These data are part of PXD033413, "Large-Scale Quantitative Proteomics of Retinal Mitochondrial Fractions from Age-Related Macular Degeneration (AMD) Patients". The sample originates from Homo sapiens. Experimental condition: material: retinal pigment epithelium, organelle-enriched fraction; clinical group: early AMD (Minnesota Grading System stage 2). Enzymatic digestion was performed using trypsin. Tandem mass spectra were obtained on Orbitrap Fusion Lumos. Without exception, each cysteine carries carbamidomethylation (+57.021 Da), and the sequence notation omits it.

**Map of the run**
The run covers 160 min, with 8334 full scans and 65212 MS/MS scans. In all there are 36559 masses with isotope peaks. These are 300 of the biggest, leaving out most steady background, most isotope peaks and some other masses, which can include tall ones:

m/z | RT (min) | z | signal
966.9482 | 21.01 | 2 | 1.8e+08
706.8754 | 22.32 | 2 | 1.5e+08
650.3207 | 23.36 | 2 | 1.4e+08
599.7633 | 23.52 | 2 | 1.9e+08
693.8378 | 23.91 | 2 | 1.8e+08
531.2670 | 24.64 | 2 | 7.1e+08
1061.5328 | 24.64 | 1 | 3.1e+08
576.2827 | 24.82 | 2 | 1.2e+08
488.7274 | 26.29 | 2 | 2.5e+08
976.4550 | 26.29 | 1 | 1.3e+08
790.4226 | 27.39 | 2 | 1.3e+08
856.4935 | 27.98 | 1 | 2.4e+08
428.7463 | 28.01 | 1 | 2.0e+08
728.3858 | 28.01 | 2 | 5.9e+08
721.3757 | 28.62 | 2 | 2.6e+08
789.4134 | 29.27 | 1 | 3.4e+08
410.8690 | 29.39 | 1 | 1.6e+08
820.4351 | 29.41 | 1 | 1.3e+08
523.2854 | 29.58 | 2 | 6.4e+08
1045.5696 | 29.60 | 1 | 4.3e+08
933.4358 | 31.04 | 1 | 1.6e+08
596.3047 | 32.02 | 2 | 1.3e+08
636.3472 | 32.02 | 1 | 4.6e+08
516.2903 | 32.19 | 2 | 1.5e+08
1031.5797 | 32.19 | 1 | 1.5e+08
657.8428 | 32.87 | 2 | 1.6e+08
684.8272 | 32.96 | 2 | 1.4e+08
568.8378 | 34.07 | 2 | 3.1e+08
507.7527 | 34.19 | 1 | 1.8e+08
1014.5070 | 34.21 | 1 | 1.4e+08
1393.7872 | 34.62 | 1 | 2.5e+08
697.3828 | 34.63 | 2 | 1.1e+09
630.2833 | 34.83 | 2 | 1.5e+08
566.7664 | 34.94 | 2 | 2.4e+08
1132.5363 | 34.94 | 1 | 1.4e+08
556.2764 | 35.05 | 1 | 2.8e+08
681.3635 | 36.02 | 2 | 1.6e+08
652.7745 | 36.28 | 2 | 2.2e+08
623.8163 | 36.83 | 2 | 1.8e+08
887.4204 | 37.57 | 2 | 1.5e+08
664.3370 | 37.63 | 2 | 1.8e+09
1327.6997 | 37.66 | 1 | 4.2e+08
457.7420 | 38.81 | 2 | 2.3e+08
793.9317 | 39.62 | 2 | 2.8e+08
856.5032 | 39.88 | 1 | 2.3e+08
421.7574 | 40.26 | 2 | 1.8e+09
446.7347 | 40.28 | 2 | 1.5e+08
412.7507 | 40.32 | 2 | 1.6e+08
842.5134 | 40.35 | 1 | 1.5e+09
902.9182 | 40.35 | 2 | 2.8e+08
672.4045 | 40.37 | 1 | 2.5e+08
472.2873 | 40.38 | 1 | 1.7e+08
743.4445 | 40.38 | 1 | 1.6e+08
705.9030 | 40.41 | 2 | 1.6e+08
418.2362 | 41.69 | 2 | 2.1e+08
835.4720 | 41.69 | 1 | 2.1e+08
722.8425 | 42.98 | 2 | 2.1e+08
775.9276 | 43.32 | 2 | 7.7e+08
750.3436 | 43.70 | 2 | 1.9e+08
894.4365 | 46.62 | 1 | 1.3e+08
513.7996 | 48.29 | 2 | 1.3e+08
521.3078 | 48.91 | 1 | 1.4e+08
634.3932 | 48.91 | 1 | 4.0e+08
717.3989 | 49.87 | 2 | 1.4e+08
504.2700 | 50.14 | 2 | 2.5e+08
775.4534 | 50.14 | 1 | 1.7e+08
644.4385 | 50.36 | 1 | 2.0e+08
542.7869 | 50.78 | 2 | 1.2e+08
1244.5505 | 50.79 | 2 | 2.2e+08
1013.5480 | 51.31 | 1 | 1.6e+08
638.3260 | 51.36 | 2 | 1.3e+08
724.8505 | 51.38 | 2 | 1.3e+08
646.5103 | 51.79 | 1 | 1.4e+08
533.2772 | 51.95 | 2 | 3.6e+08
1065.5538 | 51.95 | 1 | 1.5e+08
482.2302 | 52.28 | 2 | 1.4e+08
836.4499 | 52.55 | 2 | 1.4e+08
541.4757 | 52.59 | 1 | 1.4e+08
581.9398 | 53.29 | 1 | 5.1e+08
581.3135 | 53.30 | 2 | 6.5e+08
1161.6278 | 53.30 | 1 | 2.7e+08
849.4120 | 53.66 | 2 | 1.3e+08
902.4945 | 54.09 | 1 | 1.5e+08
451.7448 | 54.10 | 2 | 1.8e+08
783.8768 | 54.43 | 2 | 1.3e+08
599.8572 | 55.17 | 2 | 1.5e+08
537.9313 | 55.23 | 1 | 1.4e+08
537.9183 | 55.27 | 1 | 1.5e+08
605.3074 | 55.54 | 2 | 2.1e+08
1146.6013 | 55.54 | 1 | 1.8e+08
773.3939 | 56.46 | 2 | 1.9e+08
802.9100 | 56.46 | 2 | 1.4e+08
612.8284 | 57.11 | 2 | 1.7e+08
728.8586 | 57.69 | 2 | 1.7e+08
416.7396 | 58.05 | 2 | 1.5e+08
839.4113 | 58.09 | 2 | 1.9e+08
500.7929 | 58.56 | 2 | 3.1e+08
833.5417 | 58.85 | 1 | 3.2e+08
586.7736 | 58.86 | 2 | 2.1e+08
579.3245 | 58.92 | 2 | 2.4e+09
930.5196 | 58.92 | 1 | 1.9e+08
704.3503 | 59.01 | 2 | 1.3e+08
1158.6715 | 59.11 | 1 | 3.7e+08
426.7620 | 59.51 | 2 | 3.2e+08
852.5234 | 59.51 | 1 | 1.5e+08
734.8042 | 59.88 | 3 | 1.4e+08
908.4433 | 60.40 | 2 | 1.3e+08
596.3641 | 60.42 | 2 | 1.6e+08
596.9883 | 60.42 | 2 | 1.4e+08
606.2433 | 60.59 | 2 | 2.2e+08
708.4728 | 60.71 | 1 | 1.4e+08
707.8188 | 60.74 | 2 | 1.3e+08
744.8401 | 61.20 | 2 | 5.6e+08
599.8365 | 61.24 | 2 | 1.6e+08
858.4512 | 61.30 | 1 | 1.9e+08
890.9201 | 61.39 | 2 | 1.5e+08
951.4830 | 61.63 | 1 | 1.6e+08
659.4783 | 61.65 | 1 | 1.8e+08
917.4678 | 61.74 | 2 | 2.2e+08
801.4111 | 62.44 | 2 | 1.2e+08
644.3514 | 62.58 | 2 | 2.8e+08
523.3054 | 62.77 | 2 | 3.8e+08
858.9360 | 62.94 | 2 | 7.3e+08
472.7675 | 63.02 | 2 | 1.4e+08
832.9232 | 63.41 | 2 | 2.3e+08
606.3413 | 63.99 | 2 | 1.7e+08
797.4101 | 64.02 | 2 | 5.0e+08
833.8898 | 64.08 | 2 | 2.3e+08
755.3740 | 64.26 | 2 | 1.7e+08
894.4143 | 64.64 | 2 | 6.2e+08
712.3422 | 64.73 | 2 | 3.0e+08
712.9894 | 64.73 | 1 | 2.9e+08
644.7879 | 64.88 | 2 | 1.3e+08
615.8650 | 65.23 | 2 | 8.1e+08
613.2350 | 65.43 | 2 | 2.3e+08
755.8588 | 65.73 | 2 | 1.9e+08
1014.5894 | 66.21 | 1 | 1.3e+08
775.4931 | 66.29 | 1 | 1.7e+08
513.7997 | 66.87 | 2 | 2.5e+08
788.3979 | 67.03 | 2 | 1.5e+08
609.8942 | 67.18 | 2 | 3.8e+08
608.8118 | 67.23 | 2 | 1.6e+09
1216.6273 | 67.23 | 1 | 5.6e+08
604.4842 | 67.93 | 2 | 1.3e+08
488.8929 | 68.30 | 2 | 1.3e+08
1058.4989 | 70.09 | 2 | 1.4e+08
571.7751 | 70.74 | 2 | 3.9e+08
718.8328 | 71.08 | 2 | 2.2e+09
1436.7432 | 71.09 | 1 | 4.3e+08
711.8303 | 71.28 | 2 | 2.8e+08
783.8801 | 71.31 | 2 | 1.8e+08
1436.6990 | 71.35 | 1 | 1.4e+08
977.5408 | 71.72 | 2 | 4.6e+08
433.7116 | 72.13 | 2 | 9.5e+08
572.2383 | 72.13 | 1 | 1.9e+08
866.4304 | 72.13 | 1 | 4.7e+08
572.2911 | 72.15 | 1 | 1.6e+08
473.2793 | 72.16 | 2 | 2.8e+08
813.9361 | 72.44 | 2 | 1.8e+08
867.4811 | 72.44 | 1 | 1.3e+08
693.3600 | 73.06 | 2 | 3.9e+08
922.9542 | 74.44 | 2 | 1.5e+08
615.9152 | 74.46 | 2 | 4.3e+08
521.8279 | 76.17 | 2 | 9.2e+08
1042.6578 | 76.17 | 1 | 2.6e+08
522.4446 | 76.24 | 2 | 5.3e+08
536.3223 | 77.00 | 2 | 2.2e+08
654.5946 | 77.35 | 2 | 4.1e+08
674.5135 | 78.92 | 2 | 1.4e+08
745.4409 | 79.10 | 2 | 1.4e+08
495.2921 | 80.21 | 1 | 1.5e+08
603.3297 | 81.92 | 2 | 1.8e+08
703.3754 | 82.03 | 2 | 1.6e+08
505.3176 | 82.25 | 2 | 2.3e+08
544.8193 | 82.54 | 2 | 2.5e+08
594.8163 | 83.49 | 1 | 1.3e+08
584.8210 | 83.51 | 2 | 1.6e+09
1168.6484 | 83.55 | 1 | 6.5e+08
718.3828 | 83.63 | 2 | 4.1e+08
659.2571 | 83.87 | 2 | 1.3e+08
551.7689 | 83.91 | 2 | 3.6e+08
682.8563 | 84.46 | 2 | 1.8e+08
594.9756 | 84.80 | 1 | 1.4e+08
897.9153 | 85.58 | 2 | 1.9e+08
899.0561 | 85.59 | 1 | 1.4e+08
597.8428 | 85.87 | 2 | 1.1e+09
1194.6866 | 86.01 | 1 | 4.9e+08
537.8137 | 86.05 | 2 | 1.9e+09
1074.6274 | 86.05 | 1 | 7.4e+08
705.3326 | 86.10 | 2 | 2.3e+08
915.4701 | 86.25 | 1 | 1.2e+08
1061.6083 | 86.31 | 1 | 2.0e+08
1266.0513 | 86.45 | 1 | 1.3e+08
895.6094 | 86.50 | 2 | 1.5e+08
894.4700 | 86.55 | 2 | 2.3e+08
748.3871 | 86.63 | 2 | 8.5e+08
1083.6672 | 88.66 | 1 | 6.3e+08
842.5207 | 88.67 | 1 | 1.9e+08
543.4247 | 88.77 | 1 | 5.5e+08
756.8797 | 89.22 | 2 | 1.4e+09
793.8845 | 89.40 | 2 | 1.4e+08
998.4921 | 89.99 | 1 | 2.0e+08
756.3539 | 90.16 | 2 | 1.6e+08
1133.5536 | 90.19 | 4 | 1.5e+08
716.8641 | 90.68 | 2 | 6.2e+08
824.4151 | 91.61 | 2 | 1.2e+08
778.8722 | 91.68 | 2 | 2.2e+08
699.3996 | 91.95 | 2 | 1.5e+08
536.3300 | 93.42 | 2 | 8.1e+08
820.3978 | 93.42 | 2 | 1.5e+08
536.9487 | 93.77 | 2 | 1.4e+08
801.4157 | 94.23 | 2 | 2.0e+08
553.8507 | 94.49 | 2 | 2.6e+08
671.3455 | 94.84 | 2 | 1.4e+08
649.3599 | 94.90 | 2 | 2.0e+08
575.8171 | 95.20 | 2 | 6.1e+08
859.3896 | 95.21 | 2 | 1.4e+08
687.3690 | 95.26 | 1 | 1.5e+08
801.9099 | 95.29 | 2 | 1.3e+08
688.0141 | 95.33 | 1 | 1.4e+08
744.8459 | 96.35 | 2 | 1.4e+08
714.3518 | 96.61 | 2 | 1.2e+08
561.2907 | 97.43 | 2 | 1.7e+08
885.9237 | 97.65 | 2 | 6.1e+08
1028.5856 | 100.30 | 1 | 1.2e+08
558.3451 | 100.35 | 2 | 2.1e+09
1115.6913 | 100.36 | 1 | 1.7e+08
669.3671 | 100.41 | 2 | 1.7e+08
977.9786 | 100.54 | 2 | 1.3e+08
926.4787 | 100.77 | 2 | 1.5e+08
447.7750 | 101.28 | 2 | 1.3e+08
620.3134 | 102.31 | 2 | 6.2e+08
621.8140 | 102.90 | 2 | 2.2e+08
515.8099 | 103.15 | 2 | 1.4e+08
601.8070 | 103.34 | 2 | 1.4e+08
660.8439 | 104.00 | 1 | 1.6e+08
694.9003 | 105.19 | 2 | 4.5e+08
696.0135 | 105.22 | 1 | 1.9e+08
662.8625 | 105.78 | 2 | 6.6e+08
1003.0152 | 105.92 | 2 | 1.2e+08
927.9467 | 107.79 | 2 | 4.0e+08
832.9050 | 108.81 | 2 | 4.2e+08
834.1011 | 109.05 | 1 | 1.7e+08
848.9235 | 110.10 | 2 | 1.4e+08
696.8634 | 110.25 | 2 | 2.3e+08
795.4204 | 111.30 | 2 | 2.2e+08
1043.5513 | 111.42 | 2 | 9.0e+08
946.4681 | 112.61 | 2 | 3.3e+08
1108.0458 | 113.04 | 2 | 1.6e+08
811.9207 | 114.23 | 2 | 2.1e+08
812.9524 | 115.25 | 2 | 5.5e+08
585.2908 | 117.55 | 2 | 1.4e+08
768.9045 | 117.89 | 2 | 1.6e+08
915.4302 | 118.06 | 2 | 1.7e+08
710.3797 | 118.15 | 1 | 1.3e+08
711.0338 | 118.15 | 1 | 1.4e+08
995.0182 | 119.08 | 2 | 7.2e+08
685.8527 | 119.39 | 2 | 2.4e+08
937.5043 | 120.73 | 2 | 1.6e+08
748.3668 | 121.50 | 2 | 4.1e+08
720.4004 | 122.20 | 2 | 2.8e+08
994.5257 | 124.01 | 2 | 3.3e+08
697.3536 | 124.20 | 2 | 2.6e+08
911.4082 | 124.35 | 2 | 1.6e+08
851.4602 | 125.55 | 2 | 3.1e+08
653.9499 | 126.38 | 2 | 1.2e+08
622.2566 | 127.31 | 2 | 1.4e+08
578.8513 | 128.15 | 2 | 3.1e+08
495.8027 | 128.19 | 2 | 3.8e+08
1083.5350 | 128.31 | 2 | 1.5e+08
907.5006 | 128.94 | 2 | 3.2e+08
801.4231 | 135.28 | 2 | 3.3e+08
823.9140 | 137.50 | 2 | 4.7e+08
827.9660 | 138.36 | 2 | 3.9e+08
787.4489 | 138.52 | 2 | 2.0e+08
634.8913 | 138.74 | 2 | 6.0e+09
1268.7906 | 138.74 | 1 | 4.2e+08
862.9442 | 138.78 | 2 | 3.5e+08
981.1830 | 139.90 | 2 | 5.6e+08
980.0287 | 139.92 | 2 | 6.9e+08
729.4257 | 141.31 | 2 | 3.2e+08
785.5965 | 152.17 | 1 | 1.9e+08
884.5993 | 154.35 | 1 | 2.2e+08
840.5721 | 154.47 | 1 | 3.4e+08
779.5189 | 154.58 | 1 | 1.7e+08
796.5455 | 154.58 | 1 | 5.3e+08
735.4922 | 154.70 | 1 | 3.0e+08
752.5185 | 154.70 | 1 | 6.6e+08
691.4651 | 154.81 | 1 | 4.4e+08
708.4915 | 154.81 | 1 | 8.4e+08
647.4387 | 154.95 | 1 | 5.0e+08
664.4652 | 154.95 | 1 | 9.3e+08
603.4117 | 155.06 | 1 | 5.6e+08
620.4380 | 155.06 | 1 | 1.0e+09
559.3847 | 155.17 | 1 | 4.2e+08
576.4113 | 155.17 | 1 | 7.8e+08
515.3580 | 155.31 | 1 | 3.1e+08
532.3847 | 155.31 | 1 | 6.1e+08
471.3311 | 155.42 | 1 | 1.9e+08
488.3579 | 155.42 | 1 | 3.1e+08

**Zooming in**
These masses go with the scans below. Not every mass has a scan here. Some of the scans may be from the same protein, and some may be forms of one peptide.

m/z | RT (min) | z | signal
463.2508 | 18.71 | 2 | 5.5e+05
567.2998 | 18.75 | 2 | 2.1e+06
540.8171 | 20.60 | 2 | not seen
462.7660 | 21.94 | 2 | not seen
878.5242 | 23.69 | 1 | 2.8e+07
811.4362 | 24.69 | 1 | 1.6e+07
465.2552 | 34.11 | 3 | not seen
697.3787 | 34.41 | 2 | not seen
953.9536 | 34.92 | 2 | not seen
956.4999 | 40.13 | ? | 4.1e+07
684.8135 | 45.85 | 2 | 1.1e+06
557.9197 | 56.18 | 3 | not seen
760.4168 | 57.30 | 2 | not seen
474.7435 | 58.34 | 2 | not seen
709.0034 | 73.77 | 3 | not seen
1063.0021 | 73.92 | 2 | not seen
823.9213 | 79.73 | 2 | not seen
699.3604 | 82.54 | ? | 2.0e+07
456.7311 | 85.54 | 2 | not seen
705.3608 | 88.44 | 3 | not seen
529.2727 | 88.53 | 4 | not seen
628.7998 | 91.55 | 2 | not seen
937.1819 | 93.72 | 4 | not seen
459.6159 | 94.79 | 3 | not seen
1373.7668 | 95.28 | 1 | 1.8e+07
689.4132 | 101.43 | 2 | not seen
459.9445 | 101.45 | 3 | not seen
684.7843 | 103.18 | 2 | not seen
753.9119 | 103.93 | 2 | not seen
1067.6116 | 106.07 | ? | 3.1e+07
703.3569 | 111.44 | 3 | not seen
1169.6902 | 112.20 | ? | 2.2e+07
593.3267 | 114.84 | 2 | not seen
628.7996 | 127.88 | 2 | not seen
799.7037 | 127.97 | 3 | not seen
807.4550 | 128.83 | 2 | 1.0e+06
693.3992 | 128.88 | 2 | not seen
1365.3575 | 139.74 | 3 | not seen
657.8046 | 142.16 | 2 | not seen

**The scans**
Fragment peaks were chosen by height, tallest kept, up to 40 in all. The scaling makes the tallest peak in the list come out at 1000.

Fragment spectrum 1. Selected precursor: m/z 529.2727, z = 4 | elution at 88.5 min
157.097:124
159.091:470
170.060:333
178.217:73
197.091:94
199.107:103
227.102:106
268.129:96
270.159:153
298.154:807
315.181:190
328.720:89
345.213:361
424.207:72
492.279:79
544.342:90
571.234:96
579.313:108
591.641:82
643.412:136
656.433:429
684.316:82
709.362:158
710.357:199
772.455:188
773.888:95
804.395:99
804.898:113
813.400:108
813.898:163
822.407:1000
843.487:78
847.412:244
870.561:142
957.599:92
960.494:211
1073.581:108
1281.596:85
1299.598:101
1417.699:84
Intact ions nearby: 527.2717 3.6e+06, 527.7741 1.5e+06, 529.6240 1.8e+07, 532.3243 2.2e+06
Top hit: GVWKPETNEILHMSFPTK
Match confidence: 99%
Source protein: Trimeric intracellular cation channel type A (TMEM38A, Q9H6F2)
Annotation:
157.097	b2
159.091	immonium W
199.107	int PT
227.102	int PE
315.181	a3
345.213	y3
424.207	y7^2+
492.279	y4
571.234	int PETNE
579.313	y5
684.316	int PETNEI
709.362	y12^2+
710.357	y6
773.888	y13^2+
813.400	y14-H2O^2+
813.898	y14-NH3^2+
822.407	y14^2+
847.412	y7
960.494	y8
1073.581	y9
1417.699	y12

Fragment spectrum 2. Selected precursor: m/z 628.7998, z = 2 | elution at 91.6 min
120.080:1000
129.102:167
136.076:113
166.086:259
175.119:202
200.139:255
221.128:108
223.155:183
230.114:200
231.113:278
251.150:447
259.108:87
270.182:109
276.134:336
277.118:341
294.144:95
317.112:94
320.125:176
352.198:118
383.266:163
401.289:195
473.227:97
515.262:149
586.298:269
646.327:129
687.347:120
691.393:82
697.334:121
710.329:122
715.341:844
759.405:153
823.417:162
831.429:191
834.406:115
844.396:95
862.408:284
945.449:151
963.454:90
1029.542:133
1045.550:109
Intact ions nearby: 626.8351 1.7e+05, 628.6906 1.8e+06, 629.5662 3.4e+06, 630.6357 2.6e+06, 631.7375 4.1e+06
Top hit: HLTYAEFTQF
Match confidence: 99%
Source protein: Electrogenic aspartate/glutamate antiporter SLC25A13, mitochondrial (SLC25A13, Q9UJS0)
Annotation:
120.080	immonium F
136.076	immonium Y
166.086	y1
223.155	a2
230.114	int TQ
251.150	b2
276.134	y2-H2O
277.118	y2-NH3
294.144	y2
352.198	b3
473.227	b8-H2O^2+
515.262	b4
586.298	b5
687.347	a6
697.334	b6-H2O
715.341	b6
844.396	b7-H2O
862.408	b7
945.449	b8-H2O
963.454	b8

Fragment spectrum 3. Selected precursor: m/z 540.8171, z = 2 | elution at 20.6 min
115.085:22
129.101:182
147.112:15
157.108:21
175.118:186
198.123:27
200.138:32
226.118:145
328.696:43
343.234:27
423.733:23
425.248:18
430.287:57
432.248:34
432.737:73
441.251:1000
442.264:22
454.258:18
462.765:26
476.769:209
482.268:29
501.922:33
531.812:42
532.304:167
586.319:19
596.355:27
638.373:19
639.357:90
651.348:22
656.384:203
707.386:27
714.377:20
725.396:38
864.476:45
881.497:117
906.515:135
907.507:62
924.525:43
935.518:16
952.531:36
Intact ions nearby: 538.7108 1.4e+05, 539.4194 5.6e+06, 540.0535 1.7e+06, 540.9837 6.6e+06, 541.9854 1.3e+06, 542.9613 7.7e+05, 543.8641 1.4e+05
Top hit: KAPQPEVRR
Match confidence: 98%
Source protein: Retinoid isomerohydrolase (RPE65, Q16518)
Annotation:
157.108	y1-H2O
175.118	y1
198.123	int PQ-CO
200.138	b2
226.118	int PQ
328.696	y5^2+
425.248	b4
430.287	y3
432.248	y7-H2O^2+
432.737	y7-NH3^2+
441.251	y7^2+
476.769	y8^2+
482.268	int PEVR
531.812	p-H2O^2+
532.304	p-NH3^2+
638.373	y5-H2O
639.357	y5-NH3
651.348	b6
656.384	y5
707.386	int PQPEVR
864.476	y7-NH3
881.497	y7
906.515	b8
952.531	y8

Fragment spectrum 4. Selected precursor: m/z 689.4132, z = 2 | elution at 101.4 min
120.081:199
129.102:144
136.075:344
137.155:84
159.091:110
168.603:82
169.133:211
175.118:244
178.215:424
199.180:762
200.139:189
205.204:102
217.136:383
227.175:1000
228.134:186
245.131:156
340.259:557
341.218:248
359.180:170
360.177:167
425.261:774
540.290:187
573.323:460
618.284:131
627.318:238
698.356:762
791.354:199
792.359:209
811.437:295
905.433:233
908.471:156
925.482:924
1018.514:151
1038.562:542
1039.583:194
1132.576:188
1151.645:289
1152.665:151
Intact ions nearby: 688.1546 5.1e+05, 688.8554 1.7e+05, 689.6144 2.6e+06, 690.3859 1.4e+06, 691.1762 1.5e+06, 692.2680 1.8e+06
Top hit: LLLLNLASN(+0.98)HLR
Match confidence: 99%
Source protein: Chondroadherin-like protein (CHADL, Q6NUI6)
Annotation:
175.118	y1
199.180	a2
200.139	int LN-CO
227.175	b2
228.134	int LN
340.259	b3
341.218	int LLN
425.261	y3
540.290	y4
627.318	y5
698.356	y6
811.437	y7
925.482	y8
1038.562	y9
1151.645	y10

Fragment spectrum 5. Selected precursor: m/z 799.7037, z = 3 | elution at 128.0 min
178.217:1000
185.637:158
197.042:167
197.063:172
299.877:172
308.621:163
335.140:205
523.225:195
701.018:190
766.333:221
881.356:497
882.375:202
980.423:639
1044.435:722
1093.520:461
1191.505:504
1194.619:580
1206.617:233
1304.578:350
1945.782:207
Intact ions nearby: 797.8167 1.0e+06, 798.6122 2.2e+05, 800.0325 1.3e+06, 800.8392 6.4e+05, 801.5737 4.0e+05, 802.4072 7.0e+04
Top hit: HINTYEDNGFLIVDLCCWK
Match confidence: 90%
Source protein: Retinoid isomerohydrolase (RPE65, Q16518)
Annotation:
766.333	y5
881.356	y6
980.423	y7
1044.435	b9
1093.520	y8
1191.505	b10
1206.617	y9
1304.578	b11

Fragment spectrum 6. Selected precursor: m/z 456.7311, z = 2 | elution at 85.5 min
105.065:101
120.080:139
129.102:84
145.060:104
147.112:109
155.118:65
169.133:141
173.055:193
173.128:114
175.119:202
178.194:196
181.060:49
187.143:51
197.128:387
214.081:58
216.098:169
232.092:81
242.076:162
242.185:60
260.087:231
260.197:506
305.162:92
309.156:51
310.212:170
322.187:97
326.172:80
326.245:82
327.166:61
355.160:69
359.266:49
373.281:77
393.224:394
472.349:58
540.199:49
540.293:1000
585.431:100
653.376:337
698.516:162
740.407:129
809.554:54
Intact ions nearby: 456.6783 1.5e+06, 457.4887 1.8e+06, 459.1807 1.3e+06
Top hit: unassigned

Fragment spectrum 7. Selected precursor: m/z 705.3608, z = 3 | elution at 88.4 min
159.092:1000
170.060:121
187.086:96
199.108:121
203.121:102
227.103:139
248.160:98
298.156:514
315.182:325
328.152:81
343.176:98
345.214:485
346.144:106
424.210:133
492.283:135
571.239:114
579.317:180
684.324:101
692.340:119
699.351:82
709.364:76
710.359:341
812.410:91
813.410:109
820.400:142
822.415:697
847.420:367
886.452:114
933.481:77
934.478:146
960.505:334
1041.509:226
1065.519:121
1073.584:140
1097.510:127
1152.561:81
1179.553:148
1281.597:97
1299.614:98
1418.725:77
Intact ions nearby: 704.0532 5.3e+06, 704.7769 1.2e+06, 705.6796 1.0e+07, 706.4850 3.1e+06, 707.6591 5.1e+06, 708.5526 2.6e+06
Same neutral mass as scan 1, in a different charge state and at about the same time. Shared peaks include that scan's y5, y6, y7, y7^2+, y8, y9, y12^2+ and y14^2+.
Top hit: GVWKPETNEILHMSFPTK
Match confidence: 99%
Source protein: Trimeric intracellular cation channel type A (TMEM38A, Q9H6F2)
Annotation:
159.092	immonium W
199.108	int PT
227.103	int PE
248.160	y2
315.182	a3
328.152	int PET
343.176	b3
345.214	y3
424.210	y7^2+
492.283	y4
571.239	int PETNE
579.317	y5
684.324	int PETNEI
692.340	y6-H2O
699.351	p-H2O^3+
709.364	y12^2+
710.359	y6
813.410	y14-H2O^2+
822.415	y14^2+
847.420	y7
886.452	y15^2+
960.505	y8
1041.509	b9
1073.584	y9
1299.614	y11-NH3

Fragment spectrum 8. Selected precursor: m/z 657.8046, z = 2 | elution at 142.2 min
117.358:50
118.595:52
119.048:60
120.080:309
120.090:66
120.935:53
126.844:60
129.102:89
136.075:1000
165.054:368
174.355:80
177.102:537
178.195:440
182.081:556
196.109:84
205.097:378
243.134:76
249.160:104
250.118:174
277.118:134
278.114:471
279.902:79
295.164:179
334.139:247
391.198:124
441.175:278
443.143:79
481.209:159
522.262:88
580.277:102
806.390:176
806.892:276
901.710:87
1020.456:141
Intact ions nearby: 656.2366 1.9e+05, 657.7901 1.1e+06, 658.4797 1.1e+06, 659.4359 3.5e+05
Top hit: GFEFVYNYLY
Match confidence: 99%
Source protein: Retinoid isomerohydrolase (RPE65, Q16518)
Annotation:
120.080	immonium F
136.075	immonium Y
177.102	a2
182.081	y1
205.097	b2
250.118	int YN-CO
277.118	int FE
278.114	int YN
295.164	y2
334.139	b3
391.198	int NYL
441.175	int YNY
481.209	b4
580.277	b5
1020.456	b8

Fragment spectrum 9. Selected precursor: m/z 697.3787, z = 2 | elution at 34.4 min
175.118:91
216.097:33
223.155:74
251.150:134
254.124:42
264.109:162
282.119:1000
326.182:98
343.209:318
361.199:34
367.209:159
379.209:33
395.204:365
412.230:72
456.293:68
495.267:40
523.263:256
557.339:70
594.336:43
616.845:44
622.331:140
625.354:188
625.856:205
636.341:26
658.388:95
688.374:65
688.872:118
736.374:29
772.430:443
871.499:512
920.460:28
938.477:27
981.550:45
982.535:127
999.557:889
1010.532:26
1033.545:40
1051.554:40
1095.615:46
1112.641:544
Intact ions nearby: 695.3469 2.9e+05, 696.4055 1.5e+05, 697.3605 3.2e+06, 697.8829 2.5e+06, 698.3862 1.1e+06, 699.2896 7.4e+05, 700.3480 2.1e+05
Top hit: SGHLQVNTTLPAR
Match confidence: 99%
Source protein: RPE-retinal G protein-coupled receptor (RGR, P47804)
Annotation:
175.118	y1
216.097	int NT
223.155	int HL-CO
251.150	int HL
254.124	a3
264.109	b3-H2O
282.119	b3
326.182	y3-NH3
343.209	y3
367.209	a4
379.209	int HLQ
395.204	b4
456.293	y4
495.267	a5
523.263	b5
557.339	y5
594.336	a6
616.845	y11-NH3^2+
622.331	b6
625.354	y11^2+
625.856	y11^2+ M+1
658.388	y6
688.374	p-H2O^2+
688.872	p-NH3^2+
736.374	b7
772.430	y7
871.499	y8
920.460	b9-H2O
938.477	b9
981.550	y9-H2O
982.535	y9-NH3
999.557	y9
1033.545	b10-H2O
1051.554	b10
1095.615	y10-NH3
1112.641	y10

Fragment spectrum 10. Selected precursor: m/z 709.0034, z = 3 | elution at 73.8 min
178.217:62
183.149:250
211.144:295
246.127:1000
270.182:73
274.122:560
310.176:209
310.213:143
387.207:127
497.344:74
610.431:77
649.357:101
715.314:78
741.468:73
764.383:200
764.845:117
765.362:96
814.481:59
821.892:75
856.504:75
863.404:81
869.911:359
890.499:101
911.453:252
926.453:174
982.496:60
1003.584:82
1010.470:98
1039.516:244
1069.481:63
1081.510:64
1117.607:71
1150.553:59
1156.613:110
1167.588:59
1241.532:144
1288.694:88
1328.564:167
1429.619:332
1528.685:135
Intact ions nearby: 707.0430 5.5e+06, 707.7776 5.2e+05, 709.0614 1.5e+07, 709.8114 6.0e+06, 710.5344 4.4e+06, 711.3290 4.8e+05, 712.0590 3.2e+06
Top hit: CILPLVTSGDEEEEKDYK
Match confidence: 90%
Source protein: Endoplasmic reticulum lectin 1 (ERLEC1, Q96DZ1)
Annotation:
246.127	a2
274.122	b2
310.176	y2
387.207	b3
715.314	y12^2+
764.845	y13^2+
869.911	y15^2+
926.453	y16^2+
1069.481	y8
1167.588	b11-H2O
1241.532	y10
1328.564	y11
1429.619	y12
1528.685	y13

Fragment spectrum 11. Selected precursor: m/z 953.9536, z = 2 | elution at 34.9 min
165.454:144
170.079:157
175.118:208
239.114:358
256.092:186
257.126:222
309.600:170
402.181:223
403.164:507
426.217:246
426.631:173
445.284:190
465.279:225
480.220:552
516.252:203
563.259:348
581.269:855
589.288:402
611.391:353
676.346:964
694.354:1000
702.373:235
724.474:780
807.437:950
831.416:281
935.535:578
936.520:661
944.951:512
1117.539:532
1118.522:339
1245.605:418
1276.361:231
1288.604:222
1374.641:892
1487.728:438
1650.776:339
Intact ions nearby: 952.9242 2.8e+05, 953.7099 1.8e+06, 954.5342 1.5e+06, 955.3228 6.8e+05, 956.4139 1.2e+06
Top hit: QQYIEQSQAEIYHNR
Match confidence: 99%
Source protein: Complex I assembly factor TIMMDC1, mitochondrial (TIMMDC1, Q9NPL8)
Annotation:
175.118	y1
239.114	b2-H2O
257.126	b2
402.181	b3-H2O
403.164	b3-NH3
426.217	y3
516.252	b4-NH3
589.288	y4
702.373	y5
831.416	y6
944.951	p-H2O^2+
1117.539	y9
1245.605	y10
1374.641	y11
1487.728	y12
1650.776	y13

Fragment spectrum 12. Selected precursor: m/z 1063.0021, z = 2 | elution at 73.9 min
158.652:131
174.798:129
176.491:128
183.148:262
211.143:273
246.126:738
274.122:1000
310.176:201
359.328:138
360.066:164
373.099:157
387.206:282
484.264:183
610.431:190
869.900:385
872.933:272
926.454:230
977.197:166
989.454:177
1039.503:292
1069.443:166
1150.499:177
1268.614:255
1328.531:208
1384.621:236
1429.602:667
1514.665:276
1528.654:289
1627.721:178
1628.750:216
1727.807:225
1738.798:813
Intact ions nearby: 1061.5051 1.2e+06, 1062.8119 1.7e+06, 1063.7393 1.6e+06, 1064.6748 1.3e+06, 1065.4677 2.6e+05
Same neutral mass as scan 10, in a different charge state and at about the same time. The peaks in common include scan 10's b2, b3, y2, y12, y13, y15^2+ and y16^2+.
Top hit: CILPLVTSGDEEEEKDYK
Match confidence: 90%
Source protein: Endoplasmic reticulum lectin 1 (ERLEC1, Q96DZ1)
Annotation:
183.148	int LP-CO
211.143	int LP
246.126	a2
274.122	b2
310.176	y2
387.206	b3
484.264	b4
869.900	y15^2+
926.454	y16^2+
1328.531	y11
1429.602	y12
1528.654	y13
1738.798	y15

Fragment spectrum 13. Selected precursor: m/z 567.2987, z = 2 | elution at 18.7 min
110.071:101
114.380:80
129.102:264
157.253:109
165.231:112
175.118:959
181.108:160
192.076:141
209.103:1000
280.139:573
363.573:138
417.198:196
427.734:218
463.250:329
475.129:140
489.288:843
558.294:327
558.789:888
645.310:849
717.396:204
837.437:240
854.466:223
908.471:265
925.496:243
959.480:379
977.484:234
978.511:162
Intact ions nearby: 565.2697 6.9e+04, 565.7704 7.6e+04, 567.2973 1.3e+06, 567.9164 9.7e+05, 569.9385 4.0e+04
Top hit: AHAHLDTGRR
Match confidence: 99%
Source protein: Neutral alpha-glucosidase AB (GANAB, Q14697)
Annotation:
110.071	immonium H
175.118	y1
181.108	a2
209.103	b2
280.139	b3
417.198	b4
427.734	y7^2+
463.250	y8^2+
489.288	y4
558.294	p-H2O^2+
558.789	p-NH3^2+
645.310	b6
717.396	y6
837.437	y7-NH3
854.466	y7
908.471	y8-NH3
925.496	y8
959.480	b9

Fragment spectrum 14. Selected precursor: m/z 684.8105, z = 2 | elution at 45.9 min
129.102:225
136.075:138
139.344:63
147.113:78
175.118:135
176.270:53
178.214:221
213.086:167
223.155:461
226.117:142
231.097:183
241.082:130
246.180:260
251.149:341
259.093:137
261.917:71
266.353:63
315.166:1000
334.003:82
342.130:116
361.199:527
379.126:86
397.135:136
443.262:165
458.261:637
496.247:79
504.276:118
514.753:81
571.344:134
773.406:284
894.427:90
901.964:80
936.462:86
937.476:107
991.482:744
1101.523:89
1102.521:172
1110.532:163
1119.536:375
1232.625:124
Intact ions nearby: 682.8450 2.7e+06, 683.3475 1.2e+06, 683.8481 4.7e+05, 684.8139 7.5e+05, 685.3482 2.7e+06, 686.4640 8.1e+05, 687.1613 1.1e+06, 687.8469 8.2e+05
Top hit: EESSYSDIPDVK
Match confidence: 99%
Source protein: Volume-regulated anion channel subunit LRRC8A (LRRC8A, Q8IWT6)
Annotation:
129.102	y1-H2O
136.075	immonium Y
147.113	y1
231.097	a2
241.082	b2-H2O
246.180	y2
259.093	b2
458.261	y4
571.344	y5
773.406	y7
936.462	y8
1110.532	y10
Probable co-eluting peptide: HIQPGAFDTLDR [z=2] - y1 175.118, b2 251.149, y4 504.276, y8 894.427, y9 991.482, y10 1119.536, y11 1232.625

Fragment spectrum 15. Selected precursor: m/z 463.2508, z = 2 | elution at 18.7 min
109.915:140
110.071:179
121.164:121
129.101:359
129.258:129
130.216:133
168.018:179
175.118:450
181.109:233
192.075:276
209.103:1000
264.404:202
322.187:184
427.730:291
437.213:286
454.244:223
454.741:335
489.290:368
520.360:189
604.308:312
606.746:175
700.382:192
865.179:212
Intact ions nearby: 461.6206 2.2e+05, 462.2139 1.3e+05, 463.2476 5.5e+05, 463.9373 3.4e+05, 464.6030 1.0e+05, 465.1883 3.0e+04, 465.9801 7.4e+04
Against scan 13, the neutral mass is about 208.10 Da lighter. The peaks in common include that scan's b2, y1, y4 and y7^2+. Shifted by that mass: scan 13's b6 to 437.213 (b4 here).
Top hit: AHLDTGRR
Match confidence: 98%
Source protein: Neutral alpha-glucosidase AB (GANAB, Q14697)
Annotation:
110.071	immonium H
175.118	y1
181.109	a2
209.103	b2
322.187	b3
427.730	y7^2+
437.213	b4
454.244	p-H2O^2+
454.741	p-NH3^2+
489.290	y4
604.308	y5
700.382	y6-NH3

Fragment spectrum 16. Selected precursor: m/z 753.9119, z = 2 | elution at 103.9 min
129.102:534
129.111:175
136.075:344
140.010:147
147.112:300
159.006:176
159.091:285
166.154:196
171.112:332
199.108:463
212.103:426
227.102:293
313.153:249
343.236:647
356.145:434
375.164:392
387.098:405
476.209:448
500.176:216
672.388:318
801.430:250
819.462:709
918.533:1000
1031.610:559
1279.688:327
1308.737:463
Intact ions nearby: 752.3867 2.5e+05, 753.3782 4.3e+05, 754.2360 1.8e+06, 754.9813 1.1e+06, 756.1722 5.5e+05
Top hit: TPNYIVFVETPVK
Match confidence: 99%
Source protein: Retinoid isomerohydrolase (RPE65, Q16518)
Annotation:
129.102	y1-H2O
136.075	immonium Y
147.112	y1
171.112	a2
199.108	b2
212.103	int PN
313.153	b3
343.236	y3
375.164	int PNY
476.209	b4
672.388	y6
819.462	y7
918.533	y8
1031.610	y9
1308.737	y11

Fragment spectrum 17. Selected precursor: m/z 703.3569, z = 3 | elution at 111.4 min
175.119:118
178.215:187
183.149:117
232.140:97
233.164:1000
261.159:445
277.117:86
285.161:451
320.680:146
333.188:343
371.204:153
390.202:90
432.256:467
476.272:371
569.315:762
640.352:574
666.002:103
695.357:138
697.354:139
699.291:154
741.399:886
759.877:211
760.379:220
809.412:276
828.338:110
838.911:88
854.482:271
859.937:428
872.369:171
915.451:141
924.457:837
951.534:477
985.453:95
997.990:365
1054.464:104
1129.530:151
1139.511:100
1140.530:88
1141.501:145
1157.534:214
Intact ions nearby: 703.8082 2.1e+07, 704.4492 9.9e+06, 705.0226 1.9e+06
Top hit: LFETVEELSSPLTAHVTGR + a sodium ion in place of a proton (+21.982 Da) (site open)
Match confidence: 90%
Source protein: Retinoid isomerohydrolase (RPE65, Q16518)
Annotation:
175.119	y1
232.140	y2
233.164	a2
261.159	b2
277.117	int FE
285.161	y5^2+
320.680	y6^2+
333.188	y3
371.204	y7^2+
390.202	b3
432.256	y4
476.272	y9^2+
569.315	y5
640.352	y6
695.357	y13^2+
697.354	p-H2O^3+
741.399	y7
759.877	y14^2+
760.379	y14^2+ M+1
809.412	y15^2+
838.911	b15^2+
854.482	y8
859.937	y16^2+
915.451	y17-H2O^2+
924.457	y17^2+
951.534	y9
997.990	y18^2+
1157.534	b10

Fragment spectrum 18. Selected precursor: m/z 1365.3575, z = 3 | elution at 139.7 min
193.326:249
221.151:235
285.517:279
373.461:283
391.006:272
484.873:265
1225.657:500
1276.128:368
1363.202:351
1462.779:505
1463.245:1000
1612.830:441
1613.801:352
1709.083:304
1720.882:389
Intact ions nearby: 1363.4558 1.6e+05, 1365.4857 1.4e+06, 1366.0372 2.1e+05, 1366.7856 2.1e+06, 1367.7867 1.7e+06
Top hit: unassigned

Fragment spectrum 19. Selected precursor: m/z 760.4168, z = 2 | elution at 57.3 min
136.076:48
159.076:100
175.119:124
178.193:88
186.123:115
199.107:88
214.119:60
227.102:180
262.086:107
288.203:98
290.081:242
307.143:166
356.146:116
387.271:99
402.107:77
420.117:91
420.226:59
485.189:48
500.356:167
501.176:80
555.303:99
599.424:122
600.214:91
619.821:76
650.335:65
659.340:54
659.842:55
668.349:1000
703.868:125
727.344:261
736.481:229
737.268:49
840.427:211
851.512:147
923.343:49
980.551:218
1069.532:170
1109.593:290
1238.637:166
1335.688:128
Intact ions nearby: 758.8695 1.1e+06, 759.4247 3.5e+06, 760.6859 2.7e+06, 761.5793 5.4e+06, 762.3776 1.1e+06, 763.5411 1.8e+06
Top hit: no reliable match

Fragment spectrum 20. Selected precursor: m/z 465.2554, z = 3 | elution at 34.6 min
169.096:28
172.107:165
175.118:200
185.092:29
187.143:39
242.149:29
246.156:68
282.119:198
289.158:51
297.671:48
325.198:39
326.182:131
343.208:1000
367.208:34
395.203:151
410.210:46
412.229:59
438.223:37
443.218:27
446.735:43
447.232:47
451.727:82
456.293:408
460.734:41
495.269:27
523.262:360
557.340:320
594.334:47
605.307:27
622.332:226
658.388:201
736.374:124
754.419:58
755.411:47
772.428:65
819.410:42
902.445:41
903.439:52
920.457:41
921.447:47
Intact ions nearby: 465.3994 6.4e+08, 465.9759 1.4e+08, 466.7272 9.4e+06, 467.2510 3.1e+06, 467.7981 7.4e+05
Same neutral mass as scan 9, at another charge and at about the same time. Shared peaks include scan 9's b6, b7, y1, y3, y4, y5, y6 and y7.
Top hit: SGHLQVNTTLPAR
Match confidence: 99%
Source protein: RPE-retinal G protein-coupled receptor (RGR, P47804)
Annotation:
169.096	int PA
172.107	y3^2+
175.118	y1
242.149	int LQ
246.156	y2
282.119	b3
325.198	y3-H2O
326.182	y3-NH3
343.208	y3
367.208	a4
395.203	b4
410.210	b8-H2O^2+
456.293	y4
460.734	b9-H2O^2+
495.269	a5
523.262	b5
557.340	y5
594.334	a6
605.307	b6-NH3
622.332	b6
658.388	y6
736.374	b7
754.419	y7-H2O
755.411	y7-NH3
772.428	y7
819.410	b8-H2O
920.457	b9-H2O
921.447	b9-NH3

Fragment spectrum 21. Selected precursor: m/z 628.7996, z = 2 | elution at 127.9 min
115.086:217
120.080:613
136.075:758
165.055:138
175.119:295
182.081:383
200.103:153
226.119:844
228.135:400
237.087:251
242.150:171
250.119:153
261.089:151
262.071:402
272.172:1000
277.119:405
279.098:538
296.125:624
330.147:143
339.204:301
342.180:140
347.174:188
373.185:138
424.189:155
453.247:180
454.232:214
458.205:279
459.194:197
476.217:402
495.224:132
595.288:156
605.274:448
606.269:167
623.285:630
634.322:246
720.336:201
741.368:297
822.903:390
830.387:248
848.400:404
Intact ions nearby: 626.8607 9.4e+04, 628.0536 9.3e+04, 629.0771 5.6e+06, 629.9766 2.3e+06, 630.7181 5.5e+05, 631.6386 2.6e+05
Top hit: QAFEFPQINY
Match confidence: 99%
Source protein: Retinoid isomerohydrolase (RPE65, Q16518)
Annotation:
120.080	immonium F
136.075	immonium Y
182.081	y1
200.103	b2
226.119	int PQ
228.135	int IN
242.150	int QI
277.119	int FE
279.098	y2-NH3
296.125	y2
330.147	b3-NH3
339.204	int PQI
347.174	b3
424.189	int FEF
453.247	int PQIN
458.205	b4-H2O
459.194	b4-NH3
476.217	b4
495.224	int AFEF
595.288	a5
605.274	b5-H2O
623.285	b5
634.322	y5
720.336	b6
830.387	b7-H2O
848.400	b7

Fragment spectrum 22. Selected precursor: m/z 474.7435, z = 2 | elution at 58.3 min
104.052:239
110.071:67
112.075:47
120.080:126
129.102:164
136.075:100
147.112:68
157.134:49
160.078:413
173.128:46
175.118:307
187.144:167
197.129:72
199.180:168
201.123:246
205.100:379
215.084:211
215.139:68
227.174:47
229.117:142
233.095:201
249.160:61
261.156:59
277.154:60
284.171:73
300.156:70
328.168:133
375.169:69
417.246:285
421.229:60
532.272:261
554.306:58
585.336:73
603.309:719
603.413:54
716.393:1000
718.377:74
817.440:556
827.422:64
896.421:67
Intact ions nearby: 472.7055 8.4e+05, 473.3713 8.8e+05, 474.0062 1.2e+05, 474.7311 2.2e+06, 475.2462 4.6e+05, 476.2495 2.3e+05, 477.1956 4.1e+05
Top hit: MTLADIER
Match confidence: 99%
Source protein: Electrogenic aspartate/glutamate antiporter SLC25A13, mitochondrial (SLC25A13, Q9UJS0)
Annotation:
104.052	immonium M
175.118	y1
187.144	int TL-CO
197.129	int TL-H2O
201.123	int DI-CO
205.100	a2
215.084	b2-H2O
215.139	int TL
229.117	int DI
233.095	b2
300.156	int LAD
328.168	b3-H2O
417.246	y3
532.272	y4
603.309	y5
716.393	y6
817.440	y7

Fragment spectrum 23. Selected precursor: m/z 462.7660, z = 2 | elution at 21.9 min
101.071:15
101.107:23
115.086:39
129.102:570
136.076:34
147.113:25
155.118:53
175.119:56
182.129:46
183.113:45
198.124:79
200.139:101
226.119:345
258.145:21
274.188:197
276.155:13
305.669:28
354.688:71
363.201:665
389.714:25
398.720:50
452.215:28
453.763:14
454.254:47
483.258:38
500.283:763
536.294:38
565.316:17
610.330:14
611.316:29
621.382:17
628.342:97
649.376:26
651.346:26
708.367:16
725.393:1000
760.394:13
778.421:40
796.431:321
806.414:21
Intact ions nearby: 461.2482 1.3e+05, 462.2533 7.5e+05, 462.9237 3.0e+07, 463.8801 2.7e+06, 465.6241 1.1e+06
Against scan 3, this peptide measures about 156.10 Da lighter. The peaks in common include that scan's b2, b6 and y1. Moved by the same mass, divided by the ion's charge: that scan's y3 to 274.188 (y2 here), y5 to 500.283 (y4 here), y7 to 725.393 (y6 here), y7^2+ to 363.201 (y6^2+ here), y8 to 796.431 (y7 here).
Top hit: KAPQPEVR
Match confidence: 99%
Source protein: Retinoid isomerohydrolase (RPE65, Q16518)
Annotation:
101.071	immonium Q
101.107	a1
175.119	y1
182.129	b2-H2O
183.113	b2-NH3
198.124	int PQ-CO
200.139	b2
226.119	int PQ
274.188	y2
305.669	y5-H2O^2+
354.688	y6-NH3^2+
363.201	y6^2+
389.714	y7-H2O^2+
398.720	y7^2+
452.215	int PQPE
453.763	p-H2O^2+
454.254	p-NH3^2+
483.258	y4-NH3
500.283	y4
610.330	y5-H2O
611.316	y5-NH3
628.342	y5
651.346	b6
708.367	y6-NH3
725.393	y6
778.421	y7-H2O
796.431	y7

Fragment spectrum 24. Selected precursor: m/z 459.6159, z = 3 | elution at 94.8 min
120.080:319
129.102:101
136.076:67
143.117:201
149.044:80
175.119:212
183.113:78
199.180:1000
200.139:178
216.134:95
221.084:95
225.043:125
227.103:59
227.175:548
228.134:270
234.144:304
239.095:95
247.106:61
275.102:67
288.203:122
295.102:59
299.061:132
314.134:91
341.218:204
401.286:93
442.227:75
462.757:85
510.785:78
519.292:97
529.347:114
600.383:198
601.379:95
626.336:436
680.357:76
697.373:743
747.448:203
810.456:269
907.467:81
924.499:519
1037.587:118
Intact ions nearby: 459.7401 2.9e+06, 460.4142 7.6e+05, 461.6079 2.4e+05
Compared with scan 4, this peptide measures about 0.99 Da lighter. Shared peaks include scan 4's b2 and y1. Moved by the same mass: scan 4's y5 to 626.336, y6 to 697.373, y7 to 810.456, y8 to 924.499, y9 to 1037.587.
Top hit: LLLLNLASNHLR
Match confidence: 99%
Source protein: Chondroadherin-like protein (CHADL, Q6NUI6)
Annotation:
175.119	y1
199.180	a2
200.139	int LN-CO
227.175	b2
228.134	int LN
288.203	y2
341.218	int LLN
462.757	y8^2+
510.785	y9-NH3^2+
519.292	y9^2+
626.336	y5
697.373	y6
810.456	y7
907.467	y8-NH3
924.499	y8
1037.587	y9
Probable co-eluting peptide: GLFAQLIR [z=2] - y3 401.286, y4 529.347, y5 600.383, y6 747.448

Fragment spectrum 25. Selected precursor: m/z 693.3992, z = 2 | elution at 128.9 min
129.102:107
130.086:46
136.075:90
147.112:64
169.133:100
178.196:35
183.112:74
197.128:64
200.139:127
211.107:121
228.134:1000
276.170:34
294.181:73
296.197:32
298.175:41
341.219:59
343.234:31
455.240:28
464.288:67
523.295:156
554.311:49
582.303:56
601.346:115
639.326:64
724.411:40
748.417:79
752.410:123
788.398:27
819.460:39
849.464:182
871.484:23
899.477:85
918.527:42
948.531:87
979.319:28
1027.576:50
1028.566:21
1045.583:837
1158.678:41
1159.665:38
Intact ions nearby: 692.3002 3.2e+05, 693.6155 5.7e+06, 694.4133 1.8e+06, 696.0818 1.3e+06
Top hit: INIPVTFHGLFK
Match confidence: 99%
Source protein: Retinoid isomerohydrolase (RPE65, Q16518)
Annotation:
129.102	y1-H2O
130.086	y1-NH3
147.112	y1
169.133	int PV-CO
197.128	int PV
200.139	a2
211.107	b2-NH3
228.134	b2
276.170	y2-H2O
294.181	y2
298.175	int PVT
341.219	b3
455.240	int FHGL
464.288	y4
523.295	y9^2+
582.303	int PVTFH
601.346	y5
639.326	int PVTFHG
748.417	y6
849.464	y7
948.531	y8
1027.576	y9-H2O
1028.566	y9-NH3
1045.583	y9
1158.678	y10

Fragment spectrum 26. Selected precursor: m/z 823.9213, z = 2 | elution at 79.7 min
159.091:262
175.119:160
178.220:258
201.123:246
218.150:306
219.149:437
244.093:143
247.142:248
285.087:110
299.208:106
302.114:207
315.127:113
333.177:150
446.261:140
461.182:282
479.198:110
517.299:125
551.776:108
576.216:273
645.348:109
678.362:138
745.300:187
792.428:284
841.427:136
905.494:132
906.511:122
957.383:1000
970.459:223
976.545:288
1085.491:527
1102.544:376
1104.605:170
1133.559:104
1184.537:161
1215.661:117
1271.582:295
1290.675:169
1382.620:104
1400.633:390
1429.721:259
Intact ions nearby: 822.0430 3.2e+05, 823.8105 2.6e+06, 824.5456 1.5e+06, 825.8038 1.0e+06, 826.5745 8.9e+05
Top hit: VEQDAQALFQAGELK
Match confidence: 99%
Source protein: Annexin A5 (ANXA5, P08758)
Annotation:
201.123	a2
315.127	int QDA
446.261	y4
517.299	y5
645.348	y6
792.428	y7
976.545	y9
1104.605	y10
1290.675	y12

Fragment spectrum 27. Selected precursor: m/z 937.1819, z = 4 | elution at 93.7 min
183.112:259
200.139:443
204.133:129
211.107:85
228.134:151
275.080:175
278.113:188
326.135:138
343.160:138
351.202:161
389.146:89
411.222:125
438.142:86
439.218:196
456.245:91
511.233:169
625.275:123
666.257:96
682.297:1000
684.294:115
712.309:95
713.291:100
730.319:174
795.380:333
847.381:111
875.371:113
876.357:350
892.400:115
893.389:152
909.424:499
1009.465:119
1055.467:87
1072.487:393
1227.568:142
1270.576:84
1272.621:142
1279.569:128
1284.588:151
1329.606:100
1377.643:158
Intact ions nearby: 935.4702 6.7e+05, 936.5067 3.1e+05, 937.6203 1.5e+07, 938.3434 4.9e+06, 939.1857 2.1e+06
Top hit: QVDLCNYVSVNGATAHPHIEND(-18.01)GTVYNIGNCFGK
Match confidence: 20%
Other contenders: QVDLCNYVSVNGAT(-18.01)AHPHIENDGTVYNIGNCFGK (10%)
The peaks do not settle the modification site.
Source protein: Retinoid isomerohydrolase (RPE65, Q16518), if the peptide is right
Annotation, taking the likeliest candidate:
200.139	a2
204.133	y2
211.107	b2-NH3
228.134	b2
275.080	int CN
278.113	int NY
326.135	b3-NH3
343.160	b3
351.202	y3
389.146	int DLC
438.142	int CNY
439.218	b4-NH3
456.245	b4
511.233	y4
625.275	y5
682.297	y6
712.309	b6-H2O
713.291	b6-NH3
730.319	b6
795.380	y7
875.371	b7-H2O
876.357	b7-NH3
892.400	y8-NH3
893.389	b7
909.424	y8
1055.467	y9-NH3
1072.487	y9
1227.568	y23^2+
1279.569	b24-NH3^2+
1284.588	y24^2+
1377.643	y26^2+

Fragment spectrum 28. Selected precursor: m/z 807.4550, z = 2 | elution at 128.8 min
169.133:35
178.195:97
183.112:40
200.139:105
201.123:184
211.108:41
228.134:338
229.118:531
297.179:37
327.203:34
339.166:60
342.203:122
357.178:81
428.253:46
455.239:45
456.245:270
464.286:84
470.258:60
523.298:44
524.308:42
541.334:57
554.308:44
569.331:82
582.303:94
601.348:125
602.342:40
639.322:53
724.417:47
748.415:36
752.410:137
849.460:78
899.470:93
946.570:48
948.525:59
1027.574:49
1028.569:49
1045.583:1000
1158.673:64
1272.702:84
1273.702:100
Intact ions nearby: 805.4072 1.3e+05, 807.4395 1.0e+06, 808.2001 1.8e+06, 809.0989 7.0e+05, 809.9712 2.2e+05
Against scan 25, this peptide measures about 228.11 Da heavier. Shared peaks include scan 25's y4, y5, y6, y7, y8, y9, y9^2+ and y10. Shifted by that mass: that scan's b2 to 456.245 (b4 here), b3 to 569.331 (b5 here).
Top hit: VEINIPVTFHGLFK
Match confidence: 99%
Source protein: Retinoid isomerohydrolase (RPE65, Q16518)
Annotation:
200.139	int IN-CO
201.123	a2
211.108	b2-H2O
228.134	int IN
229.118	b2
339.166	int EIN-H2O
342.203	b3
357.178	int EIN
428.253	a4
455.239	int FHGL
456.245	b4
464.286	y4
470.258	int EINI
523.298	y9^2+
541.334	a5
569.331	b5
582.303	int PVTFH
601.348	y5
639.322	int PVTFHG
748.415	y6
849.460	y7
948.525	y8
1027.574	y9-H2O
1028.569	y9-NH3
1045.583	y9
1158.673	y10
1272.702	y11
1273.702	y11 M+1

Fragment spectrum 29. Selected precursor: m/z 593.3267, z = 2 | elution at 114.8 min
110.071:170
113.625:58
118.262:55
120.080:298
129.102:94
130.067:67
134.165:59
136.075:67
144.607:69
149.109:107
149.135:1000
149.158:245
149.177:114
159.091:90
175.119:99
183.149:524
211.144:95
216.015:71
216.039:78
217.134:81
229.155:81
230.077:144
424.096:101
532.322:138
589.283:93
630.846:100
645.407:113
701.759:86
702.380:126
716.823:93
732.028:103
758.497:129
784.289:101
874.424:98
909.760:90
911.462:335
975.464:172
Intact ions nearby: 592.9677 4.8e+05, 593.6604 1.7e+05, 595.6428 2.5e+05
Top hit: unknown

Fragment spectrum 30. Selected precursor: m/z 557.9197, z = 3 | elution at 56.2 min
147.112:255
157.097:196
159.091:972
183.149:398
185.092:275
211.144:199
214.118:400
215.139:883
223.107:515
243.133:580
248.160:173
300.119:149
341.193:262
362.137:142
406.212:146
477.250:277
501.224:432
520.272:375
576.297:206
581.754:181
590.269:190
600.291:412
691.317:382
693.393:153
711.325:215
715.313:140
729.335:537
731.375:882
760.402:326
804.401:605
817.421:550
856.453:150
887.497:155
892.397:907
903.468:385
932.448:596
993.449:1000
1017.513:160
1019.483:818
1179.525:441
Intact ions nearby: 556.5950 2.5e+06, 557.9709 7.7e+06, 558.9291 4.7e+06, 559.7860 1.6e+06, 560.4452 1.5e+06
Top hit: IESYWTYEVCHGK
Match confidence: 99%
Source protein: Endoplasmic reticulum lectin 1 (ERLEC1, Q96DZ1)
Annotation:
147.112	y1
159.091	immonium W
215.139	a2
243.133	b2
341.193	y3
501.224	y4
581.754	y9-NH3^2+
590.269	y9^2+
600.291	y5
711.325	y6-H2O
715.313	y11^2+
729.335	y6
892.397	y7
993.449	y8
1179.525	y9
Probable co-eluting peptide: VNVIDNTWR [z=2] - b2 214.118, y5 691.317, y6 804.401, y7 903.468, y8 1017.513

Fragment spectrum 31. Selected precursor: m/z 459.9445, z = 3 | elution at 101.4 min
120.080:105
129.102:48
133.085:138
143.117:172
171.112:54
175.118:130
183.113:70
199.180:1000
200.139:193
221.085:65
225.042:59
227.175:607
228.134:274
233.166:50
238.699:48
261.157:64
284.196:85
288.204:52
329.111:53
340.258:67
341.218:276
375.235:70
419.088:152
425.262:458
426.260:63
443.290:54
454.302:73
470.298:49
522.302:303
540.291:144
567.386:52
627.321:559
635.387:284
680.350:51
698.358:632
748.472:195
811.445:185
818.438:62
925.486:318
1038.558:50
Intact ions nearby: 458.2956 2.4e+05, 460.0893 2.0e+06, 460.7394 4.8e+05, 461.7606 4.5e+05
Same neutral mass as scan 4, at another charge and at about the same time. Recurring here: scan 4's y1, y3, y4, y5, y6, y7, y8 and y9.
Top hit: LLLLNLASN(+0.98)HLR
Match confidence: 99%
Source protein: Chondroadherin-like protein (CHADL, Q6NUI6)
Annotation:
175.118	y1
199.180	a2
200.139	int LN-CO
227.175	b2
228.134	int LN
288.204	y2
340.258	b3
341.218	int LLN
425.262	y3
454.302	int LLLN
540.291	y4
567.386	b5
627.321	y5
680.350	y6-H2O
698.358	y6
811.445	y7
925.486	y8
1038.558	y9

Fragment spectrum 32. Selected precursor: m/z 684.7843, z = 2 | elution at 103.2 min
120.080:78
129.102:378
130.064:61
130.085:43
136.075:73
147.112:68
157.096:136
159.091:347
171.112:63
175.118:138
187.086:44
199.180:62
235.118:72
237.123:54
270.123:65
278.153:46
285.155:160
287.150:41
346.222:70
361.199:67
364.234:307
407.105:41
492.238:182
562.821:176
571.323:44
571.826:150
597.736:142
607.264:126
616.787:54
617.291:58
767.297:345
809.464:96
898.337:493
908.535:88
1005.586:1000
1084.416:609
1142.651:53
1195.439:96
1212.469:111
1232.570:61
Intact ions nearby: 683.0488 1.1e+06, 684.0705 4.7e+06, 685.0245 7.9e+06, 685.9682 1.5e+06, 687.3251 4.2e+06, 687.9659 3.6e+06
Top hit: GVQWMCDMWR
Match confidence: 99%
Source protein: Membrane frizzled-related protein (MFRP, Q9BY79)
Annotation:
129.102	a2
157.096	b2
159.091	immonium W
175.118	y1
285.155	b3
361.199	y2
407.105	int MCD
492.238	y3
597.736	y8-H2O^2+
607.264	y4
767.297	y5
898.337	y6
1084.416	y7
1195.439	y8-NH3
1212.469	y8

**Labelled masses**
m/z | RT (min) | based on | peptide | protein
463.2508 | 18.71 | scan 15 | AHLDTGRR | GANAB
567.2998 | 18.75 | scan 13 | AHAHLDTGRR | GANAB
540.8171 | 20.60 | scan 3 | KAPQPEVRR | RPE65
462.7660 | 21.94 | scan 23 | KAPQPEVR | RPE65
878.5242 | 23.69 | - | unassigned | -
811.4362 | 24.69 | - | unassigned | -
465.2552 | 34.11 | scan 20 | SGHLQVNTTLPAR | RGR
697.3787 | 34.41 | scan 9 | SGHLQVNTTLPAR | RGR
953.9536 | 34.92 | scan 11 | QQYIEQSQAEIYHNR | TIMMDC1
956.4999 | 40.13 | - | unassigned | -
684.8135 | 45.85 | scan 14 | EESSYSDIPDVK | LRRC8A
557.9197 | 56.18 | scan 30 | IESYWTYEVCHGK | ERLEC1
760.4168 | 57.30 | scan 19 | unassigned | -
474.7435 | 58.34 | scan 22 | MTLADIER | SLC25A13
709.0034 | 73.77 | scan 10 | CILPLVTSGDEEEEKDYK | ERLEC1
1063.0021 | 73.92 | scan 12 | CILPLVTSGDEEEEKDYK | ERLEC1
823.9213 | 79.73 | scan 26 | VEQDAQALFQAGELK | ANXA5
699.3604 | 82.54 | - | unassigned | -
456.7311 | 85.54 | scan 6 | unassigned | -
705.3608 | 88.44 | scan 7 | GVWKPETNEILHMSFPTK | TMEM38A
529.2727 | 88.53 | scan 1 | GVWKPETNEILHMSFPTK | TMEM38A
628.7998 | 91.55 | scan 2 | HLTYAEFTQF | SLC25A13
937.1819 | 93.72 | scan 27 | QVDLCNYVSVNGATAHPHIEND(-18.01)GTVYNIGNCFGK (only a guess) | RPE65, if the peptide is right
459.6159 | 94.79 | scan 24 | LLLLNLASNHLR | CHADL
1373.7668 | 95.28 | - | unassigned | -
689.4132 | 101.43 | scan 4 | LLLLNLASN(+0.98)HLR | CHADL
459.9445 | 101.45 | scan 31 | LLLLNLASN(+0.98)HLR | CHADL
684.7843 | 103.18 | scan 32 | GVQWMCDMWR | MFRP
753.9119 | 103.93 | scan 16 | TPNYIVFVETPVK | RPE65
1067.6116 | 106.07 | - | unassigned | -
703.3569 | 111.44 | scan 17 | LFETVEELSSPLTAHVTGR, carrying a sodium ion in place of a proton (+21.982 Da) at an undetermined site | RPE65
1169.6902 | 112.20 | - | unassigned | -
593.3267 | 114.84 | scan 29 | unassigned | -
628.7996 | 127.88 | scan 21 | QAFEFPQINY | RPE65
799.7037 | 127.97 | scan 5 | HINTYEDNGFLIVDLCCWK | RPE65
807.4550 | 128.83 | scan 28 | VEINIPVTFHGLFK | RPE65
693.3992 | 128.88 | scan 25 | INIPVTFHGLFK | RPE65
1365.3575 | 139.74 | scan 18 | unassigned | -
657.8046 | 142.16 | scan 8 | GFEFVYNYLY | RPE65

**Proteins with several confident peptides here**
- Scans 2 and 22: 2 peptides of Electrogenic aspartate/glutamate antiporter SLC25A13, mitochondrial (SLC25A13, Q9UJS0). These scans cover residues 145-154 and 285-292 of its 675 residues.
- Scans 3, 5, 8, 16, 17, 21, 23, 25 and 28: 9 peptides of Retinoid isomerohydrolase (RPE65, Q16518). These scans cover residues 15-33, 246-258, 314-342, 359-367, 414-423 and 518-531 of its 533 residues. Scan 27 may belong here too.
- Scans 10, 12 and 30: 2 peptides of Endoplasmic reticulum lectin 1 (ERLEC1, Q96DZ1). These scans cover residues 79-96 and 117-129 of its 483 residues.
- Scans 13 and 15: 2 peptides of Neutral alpha-glucosidase AB (GANAB, Q14697). These scans cover residues 675-684 of its 944 residues.